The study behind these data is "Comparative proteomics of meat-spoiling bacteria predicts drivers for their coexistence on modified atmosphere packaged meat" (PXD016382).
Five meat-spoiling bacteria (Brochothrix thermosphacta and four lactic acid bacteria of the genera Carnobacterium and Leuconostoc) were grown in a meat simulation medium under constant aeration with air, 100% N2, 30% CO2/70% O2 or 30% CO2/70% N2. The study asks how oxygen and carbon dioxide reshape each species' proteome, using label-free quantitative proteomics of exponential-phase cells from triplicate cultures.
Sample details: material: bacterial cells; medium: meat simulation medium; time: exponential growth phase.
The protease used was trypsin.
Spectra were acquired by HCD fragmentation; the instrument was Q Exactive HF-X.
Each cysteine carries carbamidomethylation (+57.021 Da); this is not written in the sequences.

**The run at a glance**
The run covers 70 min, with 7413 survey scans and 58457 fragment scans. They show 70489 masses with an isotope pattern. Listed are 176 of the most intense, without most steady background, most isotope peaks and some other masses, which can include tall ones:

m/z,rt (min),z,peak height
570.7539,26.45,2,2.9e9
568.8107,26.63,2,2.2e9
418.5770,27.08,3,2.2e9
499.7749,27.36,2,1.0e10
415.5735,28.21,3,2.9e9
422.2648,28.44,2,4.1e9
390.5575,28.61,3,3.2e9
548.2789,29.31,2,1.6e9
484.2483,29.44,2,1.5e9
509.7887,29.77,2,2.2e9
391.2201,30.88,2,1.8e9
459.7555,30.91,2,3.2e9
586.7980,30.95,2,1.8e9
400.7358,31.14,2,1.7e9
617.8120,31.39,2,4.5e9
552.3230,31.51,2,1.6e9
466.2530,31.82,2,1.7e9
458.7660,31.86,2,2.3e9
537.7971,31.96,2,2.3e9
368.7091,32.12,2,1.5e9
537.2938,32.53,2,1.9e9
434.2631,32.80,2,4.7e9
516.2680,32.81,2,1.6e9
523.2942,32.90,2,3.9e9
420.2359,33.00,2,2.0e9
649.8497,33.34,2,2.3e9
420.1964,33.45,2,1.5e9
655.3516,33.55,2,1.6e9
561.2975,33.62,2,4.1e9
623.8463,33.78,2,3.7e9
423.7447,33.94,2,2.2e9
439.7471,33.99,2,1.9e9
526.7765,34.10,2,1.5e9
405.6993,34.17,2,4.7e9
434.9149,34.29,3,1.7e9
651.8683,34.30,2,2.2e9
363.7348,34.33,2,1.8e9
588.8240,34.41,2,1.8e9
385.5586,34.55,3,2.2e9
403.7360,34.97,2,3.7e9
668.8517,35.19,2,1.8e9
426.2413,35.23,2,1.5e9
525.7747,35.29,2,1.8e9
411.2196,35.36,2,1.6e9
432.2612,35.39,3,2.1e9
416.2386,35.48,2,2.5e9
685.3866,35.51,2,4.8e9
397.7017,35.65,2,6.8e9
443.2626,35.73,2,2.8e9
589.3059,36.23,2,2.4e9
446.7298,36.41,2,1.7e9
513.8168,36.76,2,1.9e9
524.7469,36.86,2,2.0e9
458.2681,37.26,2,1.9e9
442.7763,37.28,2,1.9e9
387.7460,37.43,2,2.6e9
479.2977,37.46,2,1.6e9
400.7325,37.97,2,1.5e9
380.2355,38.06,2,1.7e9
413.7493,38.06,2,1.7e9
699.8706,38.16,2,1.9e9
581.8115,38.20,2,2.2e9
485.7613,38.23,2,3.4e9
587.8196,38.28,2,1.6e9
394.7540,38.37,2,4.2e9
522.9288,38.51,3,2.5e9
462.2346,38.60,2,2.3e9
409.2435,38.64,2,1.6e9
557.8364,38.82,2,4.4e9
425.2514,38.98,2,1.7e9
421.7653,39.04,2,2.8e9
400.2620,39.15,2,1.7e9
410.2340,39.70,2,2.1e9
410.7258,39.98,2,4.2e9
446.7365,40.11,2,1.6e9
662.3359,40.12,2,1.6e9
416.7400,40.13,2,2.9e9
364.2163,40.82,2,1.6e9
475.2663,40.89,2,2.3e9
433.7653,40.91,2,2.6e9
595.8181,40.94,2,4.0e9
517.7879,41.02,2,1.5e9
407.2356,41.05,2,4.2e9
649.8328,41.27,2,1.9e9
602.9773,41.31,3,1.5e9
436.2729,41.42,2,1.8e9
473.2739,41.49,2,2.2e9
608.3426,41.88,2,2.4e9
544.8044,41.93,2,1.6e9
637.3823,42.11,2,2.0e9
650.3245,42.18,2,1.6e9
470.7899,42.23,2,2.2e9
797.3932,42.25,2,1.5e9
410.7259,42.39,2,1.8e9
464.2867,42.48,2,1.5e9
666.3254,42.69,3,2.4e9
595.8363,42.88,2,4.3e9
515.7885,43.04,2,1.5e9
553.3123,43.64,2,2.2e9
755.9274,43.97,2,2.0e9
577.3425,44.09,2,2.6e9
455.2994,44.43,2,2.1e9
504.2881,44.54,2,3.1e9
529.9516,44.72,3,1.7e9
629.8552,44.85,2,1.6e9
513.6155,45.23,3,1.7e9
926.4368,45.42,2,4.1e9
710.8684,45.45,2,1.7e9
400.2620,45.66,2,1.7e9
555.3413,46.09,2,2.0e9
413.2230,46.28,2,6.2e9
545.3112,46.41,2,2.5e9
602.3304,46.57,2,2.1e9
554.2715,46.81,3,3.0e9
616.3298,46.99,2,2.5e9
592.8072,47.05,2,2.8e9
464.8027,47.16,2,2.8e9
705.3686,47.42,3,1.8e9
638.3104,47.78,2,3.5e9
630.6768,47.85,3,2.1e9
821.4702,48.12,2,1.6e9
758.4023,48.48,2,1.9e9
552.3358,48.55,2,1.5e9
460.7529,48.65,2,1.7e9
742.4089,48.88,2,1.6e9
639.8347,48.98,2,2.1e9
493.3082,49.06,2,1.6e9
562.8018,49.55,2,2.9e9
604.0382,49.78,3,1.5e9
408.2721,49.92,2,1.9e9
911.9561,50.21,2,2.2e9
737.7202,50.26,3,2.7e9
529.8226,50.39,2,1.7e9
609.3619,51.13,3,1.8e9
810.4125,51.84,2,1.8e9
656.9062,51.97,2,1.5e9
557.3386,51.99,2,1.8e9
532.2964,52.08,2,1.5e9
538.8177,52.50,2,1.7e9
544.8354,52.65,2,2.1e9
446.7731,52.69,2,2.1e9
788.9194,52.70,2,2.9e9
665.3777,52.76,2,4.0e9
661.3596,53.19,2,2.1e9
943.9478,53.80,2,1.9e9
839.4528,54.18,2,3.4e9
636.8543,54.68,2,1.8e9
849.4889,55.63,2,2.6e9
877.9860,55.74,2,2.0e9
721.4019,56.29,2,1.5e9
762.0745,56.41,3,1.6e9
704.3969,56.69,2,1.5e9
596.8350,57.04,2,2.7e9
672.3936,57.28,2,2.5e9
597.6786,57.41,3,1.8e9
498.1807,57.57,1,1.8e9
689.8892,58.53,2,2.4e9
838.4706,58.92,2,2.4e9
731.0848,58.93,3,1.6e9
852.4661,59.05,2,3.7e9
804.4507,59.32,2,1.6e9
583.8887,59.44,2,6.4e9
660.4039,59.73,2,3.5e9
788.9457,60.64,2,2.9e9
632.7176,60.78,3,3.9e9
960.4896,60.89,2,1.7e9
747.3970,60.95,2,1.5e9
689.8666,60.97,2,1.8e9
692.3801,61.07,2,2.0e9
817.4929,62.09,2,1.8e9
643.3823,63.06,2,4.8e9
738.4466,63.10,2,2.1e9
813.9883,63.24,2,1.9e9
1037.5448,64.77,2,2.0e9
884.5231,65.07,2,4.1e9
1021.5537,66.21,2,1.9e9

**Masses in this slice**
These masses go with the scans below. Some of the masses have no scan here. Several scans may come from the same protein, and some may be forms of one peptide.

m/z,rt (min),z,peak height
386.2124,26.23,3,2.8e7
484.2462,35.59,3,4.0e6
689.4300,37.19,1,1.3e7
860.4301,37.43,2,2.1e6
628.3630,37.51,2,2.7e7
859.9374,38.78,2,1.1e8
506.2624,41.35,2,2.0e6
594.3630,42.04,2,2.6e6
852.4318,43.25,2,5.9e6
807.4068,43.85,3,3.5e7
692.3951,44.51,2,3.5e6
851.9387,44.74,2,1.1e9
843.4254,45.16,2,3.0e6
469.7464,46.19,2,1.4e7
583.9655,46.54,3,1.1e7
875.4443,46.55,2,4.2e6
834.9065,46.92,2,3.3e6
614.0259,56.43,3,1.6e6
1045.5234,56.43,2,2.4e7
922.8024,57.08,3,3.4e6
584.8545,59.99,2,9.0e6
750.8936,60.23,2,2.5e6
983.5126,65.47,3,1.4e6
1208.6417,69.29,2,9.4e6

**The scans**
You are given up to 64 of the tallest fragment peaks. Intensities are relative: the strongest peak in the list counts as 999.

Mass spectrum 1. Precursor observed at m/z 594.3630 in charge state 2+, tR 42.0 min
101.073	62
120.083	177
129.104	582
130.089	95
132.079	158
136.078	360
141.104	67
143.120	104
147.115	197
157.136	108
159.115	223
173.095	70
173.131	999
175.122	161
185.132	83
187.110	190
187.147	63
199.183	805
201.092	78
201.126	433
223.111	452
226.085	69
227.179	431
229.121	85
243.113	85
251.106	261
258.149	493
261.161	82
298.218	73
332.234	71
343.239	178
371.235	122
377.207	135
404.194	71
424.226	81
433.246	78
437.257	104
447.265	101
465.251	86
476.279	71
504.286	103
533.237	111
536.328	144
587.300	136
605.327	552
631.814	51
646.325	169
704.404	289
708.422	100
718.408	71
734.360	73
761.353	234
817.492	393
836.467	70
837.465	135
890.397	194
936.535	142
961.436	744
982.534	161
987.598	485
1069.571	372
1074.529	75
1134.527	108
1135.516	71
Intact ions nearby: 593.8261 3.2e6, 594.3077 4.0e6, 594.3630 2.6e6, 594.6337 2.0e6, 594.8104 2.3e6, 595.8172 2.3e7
Peak annotations: imm. Q = 101.073, y1-H2O = 129.104, y1-NH3 = 130.089, y1 = 147.115, a2 = 173.131, b2 = 201.126, b3 = 258.149, a4 = 343.239, b4 = 371.235, y4 = 433.246, y5 = 504.286, y7 = 704.404, y8 = 817.492, y10 = 987.598
Candidates, best first:
1. TVGIIVTAGTQK | 99%
Source protein: Putative NADH-dependent FMN reductase (BTBSAS_90108, A0A2X0RRS1)
Another precursor seems to contribute: LLAEDLENDR, 2+, precursor 594.31. Ions: y1 = 175.122, b2 = 227.179, b3 = 298.218, y3 = 404.194, y4 = 533.237, y5 = 646.325, y6 = 761.353, y7 = 890.397, y8 = 961.436, y9 = 1074.529

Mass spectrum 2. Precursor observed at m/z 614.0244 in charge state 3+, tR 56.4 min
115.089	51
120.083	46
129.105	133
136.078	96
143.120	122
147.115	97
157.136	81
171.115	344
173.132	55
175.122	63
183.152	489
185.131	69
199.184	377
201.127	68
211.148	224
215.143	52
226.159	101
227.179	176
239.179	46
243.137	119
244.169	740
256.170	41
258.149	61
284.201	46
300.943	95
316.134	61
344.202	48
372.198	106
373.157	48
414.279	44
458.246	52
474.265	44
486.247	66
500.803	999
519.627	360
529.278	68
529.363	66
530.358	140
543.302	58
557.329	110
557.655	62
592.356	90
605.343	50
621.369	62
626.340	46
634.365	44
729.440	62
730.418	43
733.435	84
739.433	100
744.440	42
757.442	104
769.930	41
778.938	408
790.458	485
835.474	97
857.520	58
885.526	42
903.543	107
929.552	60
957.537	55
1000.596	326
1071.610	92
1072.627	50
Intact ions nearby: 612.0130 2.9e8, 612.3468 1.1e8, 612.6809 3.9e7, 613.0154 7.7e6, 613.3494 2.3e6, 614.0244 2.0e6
Peak annotations: nothing assigned
Candidates, best first: unidentified

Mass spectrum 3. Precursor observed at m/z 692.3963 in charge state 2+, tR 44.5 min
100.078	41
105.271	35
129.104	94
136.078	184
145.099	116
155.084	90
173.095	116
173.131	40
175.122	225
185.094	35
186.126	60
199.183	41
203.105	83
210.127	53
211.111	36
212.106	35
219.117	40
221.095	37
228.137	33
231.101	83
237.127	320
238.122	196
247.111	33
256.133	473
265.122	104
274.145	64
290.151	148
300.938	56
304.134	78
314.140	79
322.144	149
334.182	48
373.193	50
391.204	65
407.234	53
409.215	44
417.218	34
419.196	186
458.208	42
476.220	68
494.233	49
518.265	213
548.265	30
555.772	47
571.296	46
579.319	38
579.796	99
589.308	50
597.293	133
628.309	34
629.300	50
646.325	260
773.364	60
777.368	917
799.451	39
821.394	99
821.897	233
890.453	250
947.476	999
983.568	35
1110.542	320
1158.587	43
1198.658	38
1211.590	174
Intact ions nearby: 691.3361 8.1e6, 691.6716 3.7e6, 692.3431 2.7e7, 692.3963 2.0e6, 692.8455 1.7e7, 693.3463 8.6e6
Peak annotations: imm. Y = 136.078, b2 = 186.126, b3-NH3 = 256.133, y9 = 983.568, y11 = 1198.658
Candidates, best first:
1. GKSQAILYSAFAK | 45%
2. something unlisted | 55%
Source protein: Small ribosomal subunit protein uS7 (rpsG, A0A1D2LJ94), if the peptide is right

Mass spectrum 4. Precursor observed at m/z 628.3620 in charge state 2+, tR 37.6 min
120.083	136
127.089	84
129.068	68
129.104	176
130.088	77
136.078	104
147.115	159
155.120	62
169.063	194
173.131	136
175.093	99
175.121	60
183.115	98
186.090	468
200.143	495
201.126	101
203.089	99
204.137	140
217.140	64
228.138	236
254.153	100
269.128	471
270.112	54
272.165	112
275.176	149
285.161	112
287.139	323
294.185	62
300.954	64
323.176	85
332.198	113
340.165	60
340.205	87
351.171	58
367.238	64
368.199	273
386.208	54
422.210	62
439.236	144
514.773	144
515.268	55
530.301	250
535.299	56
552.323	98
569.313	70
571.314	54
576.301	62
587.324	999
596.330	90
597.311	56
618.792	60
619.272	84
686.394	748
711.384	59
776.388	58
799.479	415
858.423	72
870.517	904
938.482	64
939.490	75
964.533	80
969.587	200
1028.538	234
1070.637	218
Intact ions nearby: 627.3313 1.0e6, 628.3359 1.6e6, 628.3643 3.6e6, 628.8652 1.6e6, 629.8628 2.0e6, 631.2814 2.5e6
Peak annotations: internal GA = 129.068, y1-H2O = 129.104, y1-NH3 = 130.088, y1 = 147.115, b2-NH3 = 169.063, internal TV-CO = 173.131, internal TV-H2O = 183.115, b2 = 186.090, internal TV = 201.126, y2 = 204.137, internal VGP = 254.153, b3-H2O = 269.128, b3-NH3 = 270.112, internal TVA = 272.165, y3 = 275.176, y7-H2O^2+ = 285.161, b3 = 287.139, y4 = 332.198, internal IVGP = 367.238, b4-H2O = 368.199, b4 = 386.208, b5-H2O = 439.236, y6 = 530.301, b6-H2O = 552.323, y7-H2O = 569.313, y7 = 587.324, y8 = 686.394, y9 = 799.479, y10 = 870.517, b11-NH3 = 964.533, y11 = 969.587, y12 = 1070.637
Candidates, best first:
1. GQTVAIVGPTGAGK | 99%
Source protein: ABC transporter ATP-binding protein (BTBSAS_160006, A0A1D2L2S1)

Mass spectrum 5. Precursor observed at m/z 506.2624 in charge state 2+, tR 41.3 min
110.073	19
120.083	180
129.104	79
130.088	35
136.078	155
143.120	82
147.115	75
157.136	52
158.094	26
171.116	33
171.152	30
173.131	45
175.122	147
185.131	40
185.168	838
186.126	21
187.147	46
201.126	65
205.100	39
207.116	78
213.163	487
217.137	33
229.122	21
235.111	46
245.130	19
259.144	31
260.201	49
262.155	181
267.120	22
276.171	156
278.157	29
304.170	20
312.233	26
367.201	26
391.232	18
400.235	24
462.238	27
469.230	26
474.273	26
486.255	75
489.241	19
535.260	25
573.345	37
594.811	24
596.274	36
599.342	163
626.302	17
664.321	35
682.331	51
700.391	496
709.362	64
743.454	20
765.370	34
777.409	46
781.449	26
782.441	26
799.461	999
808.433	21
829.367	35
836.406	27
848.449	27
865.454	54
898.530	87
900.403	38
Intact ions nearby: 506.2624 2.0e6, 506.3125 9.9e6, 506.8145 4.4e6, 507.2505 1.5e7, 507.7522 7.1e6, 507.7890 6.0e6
Peak annotations: y1-H2O = 129.104, y1-NH3 = 130.088, imm. Y = 136.078, y1 = 147.115, a2 = 207.116, b2 = 235.111, y6 = 664.321, y7 = 777.409, y8 = 848.449
Candidates, best first:
1. YALSDLSDK | 65%
2. something unlisted | 35%
Source protein: GNAT family N-acetyltransferase (CNY62_04560, A0A1D2KTP5), if the peptide is right
Another precursor seems to contribute: LAM(+15.99)FCDIK, 2+, precursor 507.25. Ions: b2 = 185.131, y2 = 260.201, y4 = 535.260, y5 = 682.331, y6 = 829.367, y7 = 900.403

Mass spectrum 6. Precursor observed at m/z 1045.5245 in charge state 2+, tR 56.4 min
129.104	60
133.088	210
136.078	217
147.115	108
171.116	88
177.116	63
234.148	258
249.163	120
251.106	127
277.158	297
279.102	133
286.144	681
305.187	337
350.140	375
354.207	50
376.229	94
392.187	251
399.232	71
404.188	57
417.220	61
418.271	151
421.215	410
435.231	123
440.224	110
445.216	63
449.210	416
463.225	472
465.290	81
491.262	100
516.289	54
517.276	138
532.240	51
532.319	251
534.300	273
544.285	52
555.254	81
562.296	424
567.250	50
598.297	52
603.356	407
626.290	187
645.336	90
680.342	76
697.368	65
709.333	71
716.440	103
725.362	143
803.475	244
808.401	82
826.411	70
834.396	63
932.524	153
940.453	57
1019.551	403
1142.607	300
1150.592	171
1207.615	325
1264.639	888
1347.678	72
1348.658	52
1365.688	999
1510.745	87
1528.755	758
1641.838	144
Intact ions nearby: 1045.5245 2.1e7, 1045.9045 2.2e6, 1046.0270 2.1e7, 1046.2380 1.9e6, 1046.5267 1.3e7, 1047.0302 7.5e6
Peak annotations: y1-H2O = 129.104, imm. Y = 136.078, y1 = 147.115, b2 = 171.116, y2 = 234.148, internal YL-CO = 249.163, internal DY-CO = 251.106, internal YL = 277.158, internal DY = 279.102, b3 = 286.144, y3 = 305.187, internal ADY = 350.140, internal DYL = 392.187, y4 = 418.271, a4 = 421.215, internal LYTG = 435.231, internal YLY = 440.224, b4 = 449.210, internal ADYL = 463.225, y5 = 532.319, a5 = 534.300, b5-H2O = 544.285, internal DYLY = 555.254, b5 = 562.296, y6 = 603.356, a6 = 697.368, y7 = 716.440, b6 = 725.362, y8 = 803.475, b7-H2O = 808.401, b7 = 826.411, y9 = 932.524, b9 = 940.453, y10 = 1019.551, y11 = 1150.592, y12 = 1207.615, y13 = 1264.639, y14-H2O = 1347.678, y14-NH3 = 1348.658, y14 = 1365.688, y15-H2O = 1510.745, y15 = 1528.755, y16 = 1641.838
Candidates, best first:
1. VADYLYTGGMSESIANLASK | 99%
Source protein: ABC transporter permease (BTBSAS_90115, A0A1D2KYL0)

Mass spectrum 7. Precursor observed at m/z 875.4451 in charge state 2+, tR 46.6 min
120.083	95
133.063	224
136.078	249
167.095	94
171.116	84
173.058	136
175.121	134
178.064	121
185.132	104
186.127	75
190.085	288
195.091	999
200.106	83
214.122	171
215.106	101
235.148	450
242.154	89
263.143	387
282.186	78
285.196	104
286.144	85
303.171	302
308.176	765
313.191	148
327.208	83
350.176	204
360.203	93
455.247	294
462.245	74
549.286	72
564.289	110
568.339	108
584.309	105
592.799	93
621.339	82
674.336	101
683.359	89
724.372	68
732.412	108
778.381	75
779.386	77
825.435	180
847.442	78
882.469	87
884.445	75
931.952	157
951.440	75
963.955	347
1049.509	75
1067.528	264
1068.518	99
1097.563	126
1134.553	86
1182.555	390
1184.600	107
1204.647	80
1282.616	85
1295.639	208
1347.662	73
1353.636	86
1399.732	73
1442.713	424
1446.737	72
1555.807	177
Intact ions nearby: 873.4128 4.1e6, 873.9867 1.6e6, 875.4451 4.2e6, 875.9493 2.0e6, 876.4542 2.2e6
Peak annotations: imm. F = 120.083, imm. Y = 136.078, a2 = 167.095, internal DG = 173.058, y1 = 175.121, b2 = 195.091, internal IQ = 242.154, internal IDG = 286.144, b3 = 308.176, b4 = 455.247, b5 = 568.339, b6 = 683.359, y6 = 732.412, b14-H2O^2+ = 779.386, y7 = 847.442, y9-H2O = 1049.509, y9 = 1067.528, y10 = 1182.555, y11 = 1295.639, y12 = 1442.713, y13 = 1555.807
Candidates, best first:
1. GHIFIDGYDIQSQTR | 99%
Source protein: ABC transporter ATP-binding protein (BTBSAS_160006, A0A1D2L2S1)
Another precursor seems to contribute: AAGLDVGLPEGQM(+15.99)GNSEVGHTNIGAGR, 3+, precursor 875.10. Ions: b3 = 200.106, b4 = 313.191, y4 = 360.203, b7 = 584.309, y9 = 882.469

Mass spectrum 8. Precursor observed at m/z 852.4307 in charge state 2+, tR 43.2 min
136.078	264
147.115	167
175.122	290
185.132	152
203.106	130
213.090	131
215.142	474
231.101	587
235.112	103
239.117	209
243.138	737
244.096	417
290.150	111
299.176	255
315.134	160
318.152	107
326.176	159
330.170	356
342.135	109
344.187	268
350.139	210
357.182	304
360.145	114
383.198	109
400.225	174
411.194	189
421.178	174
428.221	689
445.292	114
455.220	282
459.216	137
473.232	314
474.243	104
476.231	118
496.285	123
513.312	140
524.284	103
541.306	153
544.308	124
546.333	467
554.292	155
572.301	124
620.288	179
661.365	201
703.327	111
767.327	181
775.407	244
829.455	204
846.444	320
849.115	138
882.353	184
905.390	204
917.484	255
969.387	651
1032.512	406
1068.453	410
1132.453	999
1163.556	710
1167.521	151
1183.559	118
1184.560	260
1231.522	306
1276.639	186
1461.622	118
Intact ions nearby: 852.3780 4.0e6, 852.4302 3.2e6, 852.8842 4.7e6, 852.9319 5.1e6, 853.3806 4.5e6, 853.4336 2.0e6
Peak annotations: y1 = 147.115, b2 = 185.132, b3 = 299.176, internal ANE = 315.134, internal NEI = 357.182, a4 = 400.225, b4-NH3 = 411.194, b4 = 428.221, a5 = 513.312, b5-NH3 = 524.284, b5 = 541.306, y6 = 546.333, y7 = 661.365, y8 = 775.407, y9 = 846.444, y10 = 917.484, y11 = 1032.512, y12 = 1163.556, y13 = 1276.639
Candidates, best first:
1. LANEIMDAANN(+0.98)TGAAVK | 98%
Source protein: Small ribosomal subunit protein uS7 (rpsG, A0A1D2LJ94)

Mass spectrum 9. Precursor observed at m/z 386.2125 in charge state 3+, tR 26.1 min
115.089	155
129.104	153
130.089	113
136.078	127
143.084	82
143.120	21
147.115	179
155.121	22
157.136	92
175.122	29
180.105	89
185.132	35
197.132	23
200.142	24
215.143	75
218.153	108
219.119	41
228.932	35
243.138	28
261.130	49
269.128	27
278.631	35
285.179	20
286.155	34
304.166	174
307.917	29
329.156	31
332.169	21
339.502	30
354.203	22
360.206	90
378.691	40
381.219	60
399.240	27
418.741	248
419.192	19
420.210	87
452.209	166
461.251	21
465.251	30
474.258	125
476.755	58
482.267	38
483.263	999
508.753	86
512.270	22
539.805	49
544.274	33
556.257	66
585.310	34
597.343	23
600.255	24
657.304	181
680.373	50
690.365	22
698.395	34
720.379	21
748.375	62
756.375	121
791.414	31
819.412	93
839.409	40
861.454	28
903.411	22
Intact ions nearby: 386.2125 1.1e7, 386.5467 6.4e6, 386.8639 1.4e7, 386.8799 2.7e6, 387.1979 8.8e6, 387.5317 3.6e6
Peak annotations: nothing assigned
Candidates, best first: unknown

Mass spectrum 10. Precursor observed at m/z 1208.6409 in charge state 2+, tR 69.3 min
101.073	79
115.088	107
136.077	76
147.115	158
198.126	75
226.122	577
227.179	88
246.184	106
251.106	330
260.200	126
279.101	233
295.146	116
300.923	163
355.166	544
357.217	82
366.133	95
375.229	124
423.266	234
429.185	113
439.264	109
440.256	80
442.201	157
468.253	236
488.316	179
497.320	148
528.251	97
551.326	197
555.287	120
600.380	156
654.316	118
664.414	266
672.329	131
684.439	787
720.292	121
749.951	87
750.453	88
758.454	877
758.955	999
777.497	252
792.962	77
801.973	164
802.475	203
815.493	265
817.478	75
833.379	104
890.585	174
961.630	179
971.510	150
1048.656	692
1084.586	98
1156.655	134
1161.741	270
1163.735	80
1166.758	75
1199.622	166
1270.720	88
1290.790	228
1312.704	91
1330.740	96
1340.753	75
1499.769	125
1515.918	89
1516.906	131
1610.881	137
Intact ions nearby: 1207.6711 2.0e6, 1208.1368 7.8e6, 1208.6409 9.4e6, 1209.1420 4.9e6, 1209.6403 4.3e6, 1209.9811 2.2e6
Peak annotations: imm. Q = 101.073, y1 = 147.115, y2 = 246.184, y3-H2O = 357.217, y3 = 375.229, y4 = 488.316, y6 = 684.439, y17-NH3^2+ = 971.510, y10 = 1156.655, prec-H2O^2+ = 1199.622
Candidates, best first:
1. GTPAMEVFDQAINNIMPVLEVK | 90%
Source protein: Small ribosomal subunit protein uS7 (rpsG, A0A1D2LJ94)

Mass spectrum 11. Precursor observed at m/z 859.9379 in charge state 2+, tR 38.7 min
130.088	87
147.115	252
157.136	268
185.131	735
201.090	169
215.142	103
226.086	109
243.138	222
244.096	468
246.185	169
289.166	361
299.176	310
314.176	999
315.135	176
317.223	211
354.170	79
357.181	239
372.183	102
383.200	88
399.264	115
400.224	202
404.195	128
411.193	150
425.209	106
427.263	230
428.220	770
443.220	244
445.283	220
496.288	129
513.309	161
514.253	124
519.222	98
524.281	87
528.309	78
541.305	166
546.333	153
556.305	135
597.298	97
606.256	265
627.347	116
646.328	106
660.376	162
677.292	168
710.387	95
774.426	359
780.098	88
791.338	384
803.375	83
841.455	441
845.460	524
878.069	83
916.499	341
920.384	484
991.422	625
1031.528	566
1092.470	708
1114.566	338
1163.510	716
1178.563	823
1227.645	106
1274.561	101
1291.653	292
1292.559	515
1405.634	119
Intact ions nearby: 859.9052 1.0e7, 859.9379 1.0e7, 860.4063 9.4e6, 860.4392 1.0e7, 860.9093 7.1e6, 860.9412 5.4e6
Relative to scan 8, this peptide measures about 15.01 Da heavier. The peaks in common include scan 8's b2, b3, b4, b5, y1 and y6. Moved by the same mass: scan 8's y12 to 1178.563, y13 to 1291.653.
Peak annotations: y1-NH3 = 130.088, y1 = 147.115, a2 = 157.136, b2 = 185.131, y2 = 246.185, b3 = 299.176, internal ANE = 315.135, y3 = 317.223, internal NEI = 357.181, a4 = 400.224, b4-NH3 = 411.193, b4 = 428.220, y5 = 445.283, a5 = 513.309, b5-NH3 = 524.281, b5 = 541.305, y6 = 546.333, y13^2+ = 646.328, y7 = 660.376, y8 = 774.426, b7 = 803.375, y9 = 845.460, y10 = 916.499, y11 = 1031.528, y12-CH4SO = 1114.566, y12 = 1178.563, y13-CH4SO = 1227.645, y13 = 1291.653
Candidates, best first:
1. LANEIM(+15.99)DAANNTGAAVK | 99%
Source protein: Small ribosomal subunit protein uS7 (rpsG, A0A1D2LJ94)
Another precursor seems to contribute: LAELEATAENASDDNR, 2+, precursor 859.91. Ions: y2 = 289.166, b3 = 314.176, y3 = 404.195, b4 = 427.263, y4 = 519.222, b5 = 556.305, y5 = 606.256, b6 = 627.347, y6 = 677.292, y7 = 791.338, y8 = 920.384, y9 = 991.422, y10 = 1092.470, y11 = 1163.510, y12 = 1292.559, y13 = 1405.634

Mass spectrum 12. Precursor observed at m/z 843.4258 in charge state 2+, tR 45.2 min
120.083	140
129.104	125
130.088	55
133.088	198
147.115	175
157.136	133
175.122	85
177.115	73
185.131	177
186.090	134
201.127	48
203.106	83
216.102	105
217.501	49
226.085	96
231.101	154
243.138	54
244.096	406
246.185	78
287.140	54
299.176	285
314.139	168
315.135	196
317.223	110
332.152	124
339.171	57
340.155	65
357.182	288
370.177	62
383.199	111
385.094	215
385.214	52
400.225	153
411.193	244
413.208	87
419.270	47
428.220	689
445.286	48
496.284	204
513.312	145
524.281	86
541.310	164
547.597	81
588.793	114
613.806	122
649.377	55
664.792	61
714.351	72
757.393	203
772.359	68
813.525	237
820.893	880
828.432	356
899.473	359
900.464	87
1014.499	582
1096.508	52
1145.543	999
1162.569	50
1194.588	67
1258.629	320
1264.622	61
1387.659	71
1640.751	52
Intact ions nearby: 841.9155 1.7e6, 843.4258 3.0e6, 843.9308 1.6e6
Peak annotations: y1-H2O = 129.104, y1-NH3 = 130.088, y1 = 147.115, a2 = 157.136, b2 = 185.131, internal AN = 186.090, internal NT = 216.102, internal NE-H2O = 226.085, internal EI = 243.138, internal NE = 244.096, y2 = 246.185, b3 = 299.176, internal ANE = 315.135, y3 = 317.223, internal NEI-H2O = 339.171, internal NEI = 357.182, a4 = 400.225, b4-NH3 = 411.193, b4 = 428.220, y5 = 445.286, a5 = 513.312, b5-NH3 = 524.281, b5 = 541.310, y8 = 757.393, y9 = 828.432, y10 = 899.473, y11 = 1014.499, y12 = 1145.543, y13 = 1258.629
Candidates, best first:
1. LANEIMDAAN(-17.03)NTGAAVK | 35%
2. LANEIMDAANN(-17.03)TGAAVK | 35%
3. something unlisted | 30%
The peaks do not settle the modification site.
Source protein: Small ribosomal subunit protein uS7 (rpsG, A0A1D2LJ94), if the peptide is right

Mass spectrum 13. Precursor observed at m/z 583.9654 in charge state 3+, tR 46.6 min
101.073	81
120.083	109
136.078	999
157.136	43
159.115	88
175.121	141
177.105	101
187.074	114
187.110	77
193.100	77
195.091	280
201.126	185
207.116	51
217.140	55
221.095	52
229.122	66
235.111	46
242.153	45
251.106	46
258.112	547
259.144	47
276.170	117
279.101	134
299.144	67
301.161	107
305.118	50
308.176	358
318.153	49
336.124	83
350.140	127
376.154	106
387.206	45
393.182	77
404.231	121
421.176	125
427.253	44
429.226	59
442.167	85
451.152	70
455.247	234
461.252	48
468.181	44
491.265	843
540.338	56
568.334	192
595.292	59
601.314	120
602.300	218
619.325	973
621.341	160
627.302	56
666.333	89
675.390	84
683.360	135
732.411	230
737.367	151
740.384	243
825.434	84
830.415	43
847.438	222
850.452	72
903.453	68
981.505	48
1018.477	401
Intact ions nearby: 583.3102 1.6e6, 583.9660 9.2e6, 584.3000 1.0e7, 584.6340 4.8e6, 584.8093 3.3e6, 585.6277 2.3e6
The same neutral mass as scan 7, in a different charge state and at about the same time. The peaks in common include scan 7's b2, b3, b4, b5, b6, y1, y6 and y7.
Peak annotations: imm. Q = 101.073, imm. F = 120.083, imm. Y = 136.078, y1 = 175.121, internal GY-CO = 193.100, b2 = 195.091, internal ID-CO = 201.126, internal GY = 221.095, internal ID = 229.122, internal IQ = 242.153, internal YD-CO = 251.106, y2-NH3 = 259.144, y2 = 276.170, internal YD = 279.101, y5-H2O^2+ = 301.161, b3 = 308.176, internal DGY = 336.124, y3-NH3 = 387.206, y3 = 404.231, a4 = 427.253, internal DGYD = 451.152, b4 = 455.247, y4 = 491.265, a5 = 540.338, b5 = 568.334, y5-H2O = 601.314, y5-NH3 = 602.300, y5 = 619.325, b6 = 683.360, y6 = 732.411, b7 = 740.384, y7-NH3 = 830.415, y7 = 847.438, b8 = 903.453, b9 = 1018.477
Candidates, best first:
1. GHIFIDGYDIQSQTR | 99%
Source protein: ABC transporter ATP-binding protein (BTBSAS_160006, A0A1D2L2S1)
Another precursor seems to contribute: SVMLAAGDTFR, 2+, precursor 584.30. Ions: b2 = 187.110, b3 = 318.153, y5 = 595.292, y6 = 666.333, y7 = 737.367, y8 = 850.452

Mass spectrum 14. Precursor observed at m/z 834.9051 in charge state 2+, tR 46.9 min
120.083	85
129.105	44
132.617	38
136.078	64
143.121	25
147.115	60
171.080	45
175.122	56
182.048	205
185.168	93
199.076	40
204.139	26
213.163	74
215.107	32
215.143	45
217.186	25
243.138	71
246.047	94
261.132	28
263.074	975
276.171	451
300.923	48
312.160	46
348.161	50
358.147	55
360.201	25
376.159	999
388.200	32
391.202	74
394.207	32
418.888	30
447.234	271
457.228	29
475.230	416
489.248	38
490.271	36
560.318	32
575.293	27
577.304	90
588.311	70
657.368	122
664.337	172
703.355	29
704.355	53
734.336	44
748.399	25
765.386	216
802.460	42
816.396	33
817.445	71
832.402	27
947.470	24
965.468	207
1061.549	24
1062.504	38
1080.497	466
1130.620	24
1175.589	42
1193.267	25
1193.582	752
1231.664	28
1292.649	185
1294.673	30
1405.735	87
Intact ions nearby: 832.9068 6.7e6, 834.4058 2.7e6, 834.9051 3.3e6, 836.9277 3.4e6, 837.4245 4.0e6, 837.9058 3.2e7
Peak annotations: y1 = 175.122, internal LV-CO = 185.168, b2-CH4SO = 199.076, internal LV = 213.163, internal VD = 215.107, internal M(+15.99)L = 261.132, b2 = 263.074, y2 = 276.171, b3-CH4SO = 312.160, a3 = 348.161, b3-H2O = 358.147, internal M(+15.99)LV = 360.201, b3 = 376.159, y3 = 391.202, a4 = 447.234, b4 = 475.230, y4 = 490.271, a5 = 560.318, y5 = 577.304, b5 = 588.311, y6 = 664.337, y7 = 765.386, y9 = 965.468, y10 = 1080.497, y11 = 1193.582, y12 = 1292.649, y13 = 1405.735
Candidates, best first:
1. DM(+15.99)LVLDEATSSVDTR selected as M+1 | 99%
Source protein: ABC transporter ATP-binding protein (BTBSAS_160006, A0A1D2L2S1)

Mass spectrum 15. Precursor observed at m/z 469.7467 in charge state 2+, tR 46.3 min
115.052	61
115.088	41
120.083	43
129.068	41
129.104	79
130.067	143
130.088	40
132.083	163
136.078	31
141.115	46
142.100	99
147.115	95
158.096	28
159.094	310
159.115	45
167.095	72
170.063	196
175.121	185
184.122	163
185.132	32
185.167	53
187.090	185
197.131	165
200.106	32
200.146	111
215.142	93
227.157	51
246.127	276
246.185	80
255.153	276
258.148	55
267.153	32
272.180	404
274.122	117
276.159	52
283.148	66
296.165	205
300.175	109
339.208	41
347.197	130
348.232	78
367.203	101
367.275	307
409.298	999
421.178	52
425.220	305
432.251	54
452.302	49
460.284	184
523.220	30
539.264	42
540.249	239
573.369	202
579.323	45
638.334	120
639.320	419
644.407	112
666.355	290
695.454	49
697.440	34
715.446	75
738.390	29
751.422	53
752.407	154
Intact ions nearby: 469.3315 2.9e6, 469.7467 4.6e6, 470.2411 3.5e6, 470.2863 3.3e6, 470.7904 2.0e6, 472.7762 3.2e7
Peak annotations: imm. Y = 136.078, y1-NH3 = 158.096, imm. W = 159.094, y1 = 175.121, a2 = 272.180, b2 = 300.175, y3 = 425.220, y4-NH3 = 523.220, y4 = 540.249, y5 = 639.320, y6 = 752.407
Candidates, best first:
1. WLVN(+0.98)YSR | 99%
Source protein: Small ribosomal subunit protein uS7 (rpsG, A0A1D2LJ94)

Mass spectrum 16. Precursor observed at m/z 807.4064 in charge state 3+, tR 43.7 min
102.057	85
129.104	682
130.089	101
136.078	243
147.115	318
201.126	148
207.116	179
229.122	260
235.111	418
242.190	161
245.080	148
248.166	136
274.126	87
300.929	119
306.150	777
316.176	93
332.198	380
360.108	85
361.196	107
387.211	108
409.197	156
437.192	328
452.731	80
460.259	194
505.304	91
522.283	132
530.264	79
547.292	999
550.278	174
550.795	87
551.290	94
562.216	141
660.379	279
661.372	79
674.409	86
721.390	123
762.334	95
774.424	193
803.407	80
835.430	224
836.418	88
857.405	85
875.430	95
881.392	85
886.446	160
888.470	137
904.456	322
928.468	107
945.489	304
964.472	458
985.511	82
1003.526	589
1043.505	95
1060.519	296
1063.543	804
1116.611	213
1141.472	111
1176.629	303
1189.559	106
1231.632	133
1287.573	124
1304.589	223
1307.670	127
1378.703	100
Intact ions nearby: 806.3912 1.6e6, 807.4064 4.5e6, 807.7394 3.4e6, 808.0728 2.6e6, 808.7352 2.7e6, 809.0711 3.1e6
Peak annotations: imm. E = 102.057, y1-H2O = 129.104, y1-NH3 = 130.089, imm. Y = 136.078, y1 = 147.115, internal TV = 201.126, internal LD = 229.122, b2 = 242.190, internal DE = 245.080, y3 = 332.198, internal DED = 360.108, b8^2+ = 452.731, y4 = 460.259, y5-NH3 = 530.264, y5 = 547.292, y6 = 660.379, y7 = 774.424, b7 = 803.407, b8-H2O = 886.446, y8 = 888.470, b8 = 904.456, y9-NH3 = 928.468, y9 = 945.489, b9-H2O = 985.511, b9 = 1003.526, y10 = 1060.519, b10 = 1116.611, y11 = 1189.559, b11 = 1231.632, y12-NH3 = 1287.573, y12 = 1304.589
Candidates, best first:
1. KLPEGYDTVLDEDGNNISQGQK | 99%
Source protein: ABC transporter ATP-binding protein (BTBSAS_160006, A0A1D2L2S1)
Another precursor seems to contribute: YAAMIVENSESGITK, 2+, precursor 806.91. Ions: b2 = 235.111, y2 = 248.166, b3 = 306.150, b4 = 437.192, y5 = 505.304, b5 = 550.278, y8 = 835.430, y9 = 964.472, y10 = 1063.543, y11 = 1176.629, y12 = 1307.670, y13 = 1378.703

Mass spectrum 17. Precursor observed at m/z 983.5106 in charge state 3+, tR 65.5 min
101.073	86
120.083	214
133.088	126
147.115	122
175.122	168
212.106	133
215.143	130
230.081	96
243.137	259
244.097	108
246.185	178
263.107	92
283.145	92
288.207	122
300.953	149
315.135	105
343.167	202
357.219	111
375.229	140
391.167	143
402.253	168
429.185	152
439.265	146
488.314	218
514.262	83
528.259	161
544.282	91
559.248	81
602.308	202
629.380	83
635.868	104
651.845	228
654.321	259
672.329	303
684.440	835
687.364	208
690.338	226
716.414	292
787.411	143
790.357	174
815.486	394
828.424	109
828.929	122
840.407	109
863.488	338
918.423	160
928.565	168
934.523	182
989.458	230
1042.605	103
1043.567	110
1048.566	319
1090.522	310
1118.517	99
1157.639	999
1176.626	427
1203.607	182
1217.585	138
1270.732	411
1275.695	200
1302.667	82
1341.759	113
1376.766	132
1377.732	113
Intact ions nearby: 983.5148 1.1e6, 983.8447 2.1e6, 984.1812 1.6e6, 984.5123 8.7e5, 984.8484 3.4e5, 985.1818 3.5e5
Relative to scan 10, the neutral mass is about 532.24 Da heavier. Shared peaks include that scan's y1, y2, y3, y4 and y6.
Peak annotations: imm. Q = 101.073, imm. F = 120.083, y1 = 147.115, a2 = 215.143, internal N(+0.98)N = 230.081, b2 = 243.137, internal DQ = 244.097, y2 = 246.185, internal FD = 263.107, internal DQA = 315.135, internal IN(+0.98)N = 343.167, y3-H2O = 357.219, y3 = 375.229, internal FDQ = 391.167, internal PAME = 429.185, y4 = 488.314, b5-H2O = 514.262, internal PAMEV = 528.259, y11^2+ = 635.868, b7-H2O = 672.329, y6 = 684.440, b7 = 690.338, y7 = 815.486, y8 = 928.565, y9 = 1042.605, a11 = 1090.522, b11 = 1118.517, y10 = 1157.639, b12 = 1217.585, y11 = 1270.732, y12 = 1341.759
Candidates, best first:
1. IESTTGTPAMEVFDQAIN(+0.98)NIMPVLEVK | 95%
Source protein: Small ribosomal subunit protein uS7 (rpsG, A0A1D2LJ94)

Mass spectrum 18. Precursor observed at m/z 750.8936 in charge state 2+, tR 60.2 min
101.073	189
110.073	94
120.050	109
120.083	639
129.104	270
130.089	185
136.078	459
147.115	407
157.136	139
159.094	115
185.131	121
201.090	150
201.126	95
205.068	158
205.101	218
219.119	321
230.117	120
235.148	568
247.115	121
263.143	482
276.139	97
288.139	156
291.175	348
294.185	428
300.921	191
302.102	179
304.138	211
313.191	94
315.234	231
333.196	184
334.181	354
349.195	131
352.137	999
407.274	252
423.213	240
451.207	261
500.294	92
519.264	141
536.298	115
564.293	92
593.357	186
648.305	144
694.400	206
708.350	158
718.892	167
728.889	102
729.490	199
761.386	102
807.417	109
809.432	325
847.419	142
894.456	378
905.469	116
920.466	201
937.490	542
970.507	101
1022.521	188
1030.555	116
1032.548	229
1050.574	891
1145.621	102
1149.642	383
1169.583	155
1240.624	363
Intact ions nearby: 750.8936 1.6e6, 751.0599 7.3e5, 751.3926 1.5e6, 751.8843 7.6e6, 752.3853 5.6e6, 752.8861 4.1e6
Peak annotations: imm. Q = 101.073, imm. F = 120.083, y1-H2O = 129.104, y1-NH3 = 130.089, y1 = 147.115, imm. W = 159.094, b2 = 205.101, b3-CH4SO = 288.139, y2 = 294.185, internal GM(+15.99)V = 304.138, b3 = 352.137, y3 = 407.274, a4 = 423.213, b4 = 451.207, b5-CH4SO = 500.294, a5 = 536.298, b5 = 564.293, y4 = 593.357, y5 = 694.400, prec-CH4SO^2+ = 718.892, y6 = 809.432, y7-NH3 = 920.466, y7 = 937.490, y8 = 1050.574, y9 = 1149.642
Candidates, best first:
1. FGM(+15.99)VLQDTWLFK | 99%
Source protein: ABC transporter ATP-binding protein (BTBSAS_160006, A0A1D2L2S1)
Another precursor seems to contribute: VYAFQSVMEVMAK, 2+, precursor 751.89. Ions: b2 = 263.143, b3 = 334.181, y3 = 349.195, y6 = 708.350, y7 = 807.417, y8 = 894.456, y9 = 1022.521, y10 = 1169.583, y11 = 1240.624

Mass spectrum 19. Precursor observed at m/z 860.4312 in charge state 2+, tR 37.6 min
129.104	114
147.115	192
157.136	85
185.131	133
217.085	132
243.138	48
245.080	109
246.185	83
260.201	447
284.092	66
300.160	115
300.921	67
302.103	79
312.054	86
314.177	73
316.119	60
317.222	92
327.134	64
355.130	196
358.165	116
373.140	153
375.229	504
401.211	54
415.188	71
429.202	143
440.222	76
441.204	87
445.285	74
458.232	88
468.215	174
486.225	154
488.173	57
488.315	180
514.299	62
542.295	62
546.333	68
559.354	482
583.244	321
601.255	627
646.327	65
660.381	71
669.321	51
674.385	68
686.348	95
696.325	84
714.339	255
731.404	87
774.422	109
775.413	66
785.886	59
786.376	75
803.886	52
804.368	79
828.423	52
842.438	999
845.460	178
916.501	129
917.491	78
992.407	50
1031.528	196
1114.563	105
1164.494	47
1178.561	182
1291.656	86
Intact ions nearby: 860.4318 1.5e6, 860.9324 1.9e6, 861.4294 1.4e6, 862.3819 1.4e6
Against scan 11, the neutral mass is about 0.99 Da heavier. The peaks in common include that scan's y7, y8, y9, y10, y11, y12, y13 and y13^2+. Moved by the same mass: scan 11's b3 to 300.160, b4 to 429.202, b5 to 542.295.
Peak annotations: y1-H2O = 129.104, y1 = 147.115, a2 = 157.136, b2 = 185.131, y2 = 246.185, b3 = 300.160, internal AN(+0.98)E = 316.119, y3 = 317.222, internal N(+0.98)EI = 358.165, a4 = 401.211, b4 = 429.202, y5 = 445.285, b5 = 542.295, y6 = 546.333, y13^2+ = 646.327, y7 = 660.381, y8 = 774.422, y16^2+ = 803.886, prec-CH4SO^2+ = 828.423, y9 = 845.460, y10 = 916.501, y11 = 1031.528, y12-CH4SO = 1114.563, y12 = 1178.561, y13 = 1291.656
Candidates, best first:
1. LAN(+0.98)EIM(+15.99)DAANNTGAAVK | 99%
Source protein: Small ribosomal subunit protein uS7 (rpsG, A0A1D2LJ94)

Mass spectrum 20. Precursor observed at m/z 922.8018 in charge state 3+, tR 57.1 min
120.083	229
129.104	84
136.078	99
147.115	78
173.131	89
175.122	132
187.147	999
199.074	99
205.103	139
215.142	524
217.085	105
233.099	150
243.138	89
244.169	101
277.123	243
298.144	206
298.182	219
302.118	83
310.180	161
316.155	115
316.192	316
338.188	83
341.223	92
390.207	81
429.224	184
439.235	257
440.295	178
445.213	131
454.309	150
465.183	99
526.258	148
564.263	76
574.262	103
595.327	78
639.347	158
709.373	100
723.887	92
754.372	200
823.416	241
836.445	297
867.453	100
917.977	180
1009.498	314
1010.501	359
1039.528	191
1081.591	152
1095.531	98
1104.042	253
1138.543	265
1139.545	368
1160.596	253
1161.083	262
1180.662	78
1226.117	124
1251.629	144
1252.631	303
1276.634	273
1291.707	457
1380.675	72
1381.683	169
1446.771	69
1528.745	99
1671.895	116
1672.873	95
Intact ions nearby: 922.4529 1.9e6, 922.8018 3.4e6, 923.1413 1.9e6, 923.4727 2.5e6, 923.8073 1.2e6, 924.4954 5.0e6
Peak annotations: y1-H2O = 129.104, imm. Y = 136.078, y1 = 147.115, a2 = 187.147, b2 = 215.142, b3-H2O = 298.182, y2 = 310.180, b3 = 316.192, b4-H2O = 429.224, y4 = 526.258, y5 = 639.347, y12^2+ = 723.887, y6 = 754.372, y14^2+ = 836.445, y7 = 867.453, y15^2+ = 917.977, y17^2+ = 1039.528, y9 = 1081.591, y18-NH3^2+ = 1095.531, y18^2+ = 1104.042, y19^2+ = 1160.596, y10 = 1180.662, y20^2+ = 1226.117, y21^2+ = 1276.634, y11-H2O = 1291.707, y12 = 1446.771, y14 = 1671.895
Candidates, best first:
1. TLTMLENEYPQHEVTLIDISEYK | 99%
Source protein: Putative NADH-dependent FMN reductase (BTBSAS_90108, A0A2X0RRS1)
Another precursor seems to contribute: ESVFELEWNNGVTYR, 2+, precursor 921.95. Ions: y1 = 175.122, b2 = 217.085, b3 = 316.155, y2 = 338.188, y3 = 439.235, y5 = 595.327, y6 = 709.373, y7 = 823.416, y8 = 1009.498, y9 = 1138.543, y10 = 1251.629, y11 = 1380.675

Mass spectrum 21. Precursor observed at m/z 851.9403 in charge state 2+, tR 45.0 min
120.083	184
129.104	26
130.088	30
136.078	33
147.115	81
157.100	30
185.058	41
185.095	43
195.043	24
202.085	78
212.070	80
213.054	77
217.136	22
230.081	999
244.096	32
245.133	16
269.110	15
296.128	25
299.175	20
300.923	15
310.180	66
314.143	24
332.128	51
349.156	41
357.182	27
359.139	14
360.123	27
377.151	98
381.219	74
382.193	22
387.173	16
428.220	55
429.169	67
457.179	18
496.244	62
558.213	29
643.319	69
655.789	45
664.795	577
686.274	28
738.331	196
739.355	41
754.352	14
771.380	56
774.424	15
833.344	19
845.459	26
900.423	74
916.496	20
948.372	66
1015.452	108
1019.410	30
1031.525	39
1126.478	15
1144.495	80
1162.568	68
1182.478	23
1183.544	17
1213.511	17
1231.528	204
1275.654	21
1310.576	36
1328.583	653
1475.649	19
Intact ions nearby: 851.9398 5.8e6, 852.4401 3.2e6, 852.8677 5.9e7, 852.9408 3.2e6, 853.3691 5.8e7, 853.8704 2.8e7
Relative to scan 8, the neutral mass is about 0.98 Da lighter. The peaks in common include that scan's b3, b4 and y1. Shifted by that mass: that scan's y8 to 774.424, y9 to 845.459, y10 to 916.496, y11 to 1031.525, y12 to 1162.568.
Peak annotations: y1-H2O = 129.104, y1-NH3 = 130.088, y1 = 147.115, b3 = 299.175, b4 = 428.220, y8 = 774.424, y9 = 845.459, y10 = 916.496, y11 = 1031.525, y12 = 1162.568, y13 = 1275.654
Candidates, best first:
1. LANEIMDAANNTGAAVK | 90%
Source protein: Small ribosomal subunit protein uS7 (rpsG, A0A1D2LJ94)
Another precursor seems to contribute: DNFPSEDEQFDAYK, 2+, precursor 852.87. Ions: b2 = 230.081, y2 = 310.180, b3 = 377.151, y3 = 381.219, y4 = 496.244, y5 = 643.319, y6 = 771.380, y7 = 900.423, y8 = 1015.452, y9 = 1144.495, y10 = 1231.528, y11 = 1328.583, y12 = 1475.649

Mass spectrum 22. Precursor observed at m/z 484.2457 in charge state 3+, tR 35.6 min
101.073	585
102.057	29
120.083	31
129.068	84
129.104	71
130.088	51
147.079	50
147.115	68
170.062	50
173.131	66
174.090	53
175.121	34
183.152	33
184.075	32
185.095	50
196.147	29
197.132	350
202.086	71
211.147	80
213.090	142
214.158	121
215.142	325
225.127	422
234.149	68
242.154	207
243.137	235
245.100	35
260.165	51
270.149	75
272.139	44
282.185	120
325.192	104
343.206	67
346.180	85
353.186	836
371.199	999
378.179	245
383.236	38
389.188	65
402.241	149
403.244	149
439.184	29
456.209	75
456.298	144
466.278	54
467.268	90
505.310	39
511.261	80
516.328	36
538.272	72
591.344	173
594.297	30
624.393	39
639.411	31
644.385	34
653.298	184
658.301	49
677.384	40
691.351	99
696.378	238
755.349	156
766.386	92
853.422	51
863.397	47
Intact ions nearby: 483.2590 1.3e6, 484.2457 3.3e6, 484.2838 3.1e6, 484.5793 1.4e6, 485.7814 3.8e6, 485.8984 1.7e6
Peak annotations: y1-H2O = 129.104, y1-NH3 = 130.088, y1 = 147.115, y2 = 234.149, b2 = 272.139, y6-CH4SO^2+ = 346.180, y6^2+ = 378.179, b4-NH3 = 467.268, y4 = 511.261, y5-CH4SO = 594.297, y5 = 658.301, y6-CH4SO = 691.351, b6 = 696.378, y6 = 755.349
Candidates, best first:
1. RDVLPDPM(+15.99)YNSK | 99%
Source protein: Small ribosomal subunit protein uS7 (rpsG, A0A1D2LJ94)

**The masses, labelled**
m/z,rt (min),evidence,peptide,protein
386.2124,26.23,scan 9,not assigned,-
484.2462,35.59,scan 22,RDVLPDPM(+15.99)YNSK,rpsG
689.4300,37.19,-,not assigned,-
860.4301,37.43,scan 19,LAN(+0.98)EIM(+15.99)DAANNTGAAVK,rpsG
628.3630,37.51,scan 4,GQTVAIVGPTGAGK,ABC transporter ATP-binding protein (A0A1D2L2S1)
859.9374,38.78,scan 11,LANEIM(+15.99)DAANNTGAAVK,rpsG
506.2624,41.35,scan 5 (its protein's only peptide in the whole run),YALSDLSDK (uncertain),"GNAT family N-acetyltransferase (A0A1D2KTP5), if the peptide is right (rests on one peptide)"
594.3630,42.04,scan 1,TVGIIVTAGTQK,Putative NADH-dependent FMN reductase (A0A2X0RRS1)
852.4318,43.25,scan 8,LANEIMDAANN(+0.98)TGAAVK,rpsG
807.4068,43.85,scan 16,KLPEGYDTVLDEDGNNISQGQK,ABC transporter ATP-binding protein (A0A1D2L2S1)
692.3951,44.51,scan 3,GKSQAILYSAFAK (only a guess),"rpsG, if the peptide is right"
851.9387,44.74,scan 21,LANEIMDAANNTGAAVK,rpsG
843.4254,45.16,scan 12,LANEIMDAAN(-17.03)NTGAAVK (only a guess),"rpsG, if the peptide is right"
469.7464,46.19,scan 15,WLVN(+0.98)YSR,rpsG
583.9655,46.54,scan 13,GHIFIDGYDIQSQTR,ABC transporter ATP-binding protein (A0A1D2L2S1)
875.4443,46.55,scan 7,GHIFIDGYDIQSQTR,ABC transporter ATP-binding protein (A0A1D2L2S1)
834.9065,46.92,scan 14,DM(+15.99)LVLDEATSSVDTR selected as M+1,ABC transporter ATP-binding protein (A0A1D2L2S1)
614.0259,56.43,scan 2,not assigned,-
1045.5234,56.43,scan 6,VADYLYTGGMSESIANLASK,ABC transporter permease (A0A1D2KYL0)
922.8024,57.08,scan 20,TLTMLENEYPQHEVTLIDISEYK,Putative NADH-dependent FMN reductase (A0A2X0RRS1)
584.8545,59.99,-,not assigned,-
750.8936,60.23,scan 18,FGM(+15.99)VLQDTWLFK,ABC transporter ATP-binding protein (A0A1D2L2S1)
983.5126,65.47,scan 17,IESTTGTPAMEVFDQAIN(+0.98)NIMPVLEVK,rpsG
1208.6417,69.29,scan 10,GTPAMEVFDQAINNIMPVLEVK,rpsG

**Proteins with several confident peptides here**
- Scans 1 and 20: 2 peptides of Putative NADH-dependent FMN reductase (BTBSAS_90108, A0A2X0RRS1). These scans cover residues 22-44 and 104-115 of its 176 residues.
- Scans 4, 7, 13, 14, 16 and 18: 5 peptides of ABC transporter ATP-binding protein (BTBSAS_160006, A0A1D2L2S1). These scans cover residues 388-401, 417-431, 438-449, 483-504 and 518-532 of its 602 residues.
- Scans 8, 10, 11, 15, 17, 19, 21 and 22: 5 peptides of Small ribosomal subunit protein uS7 (rpsG, A0A1D2LJ94). These scans cover residues 10-21, 50-76, 103-109 and 120-136 of its 156 residues. Scans 3 and 12 may belong here too.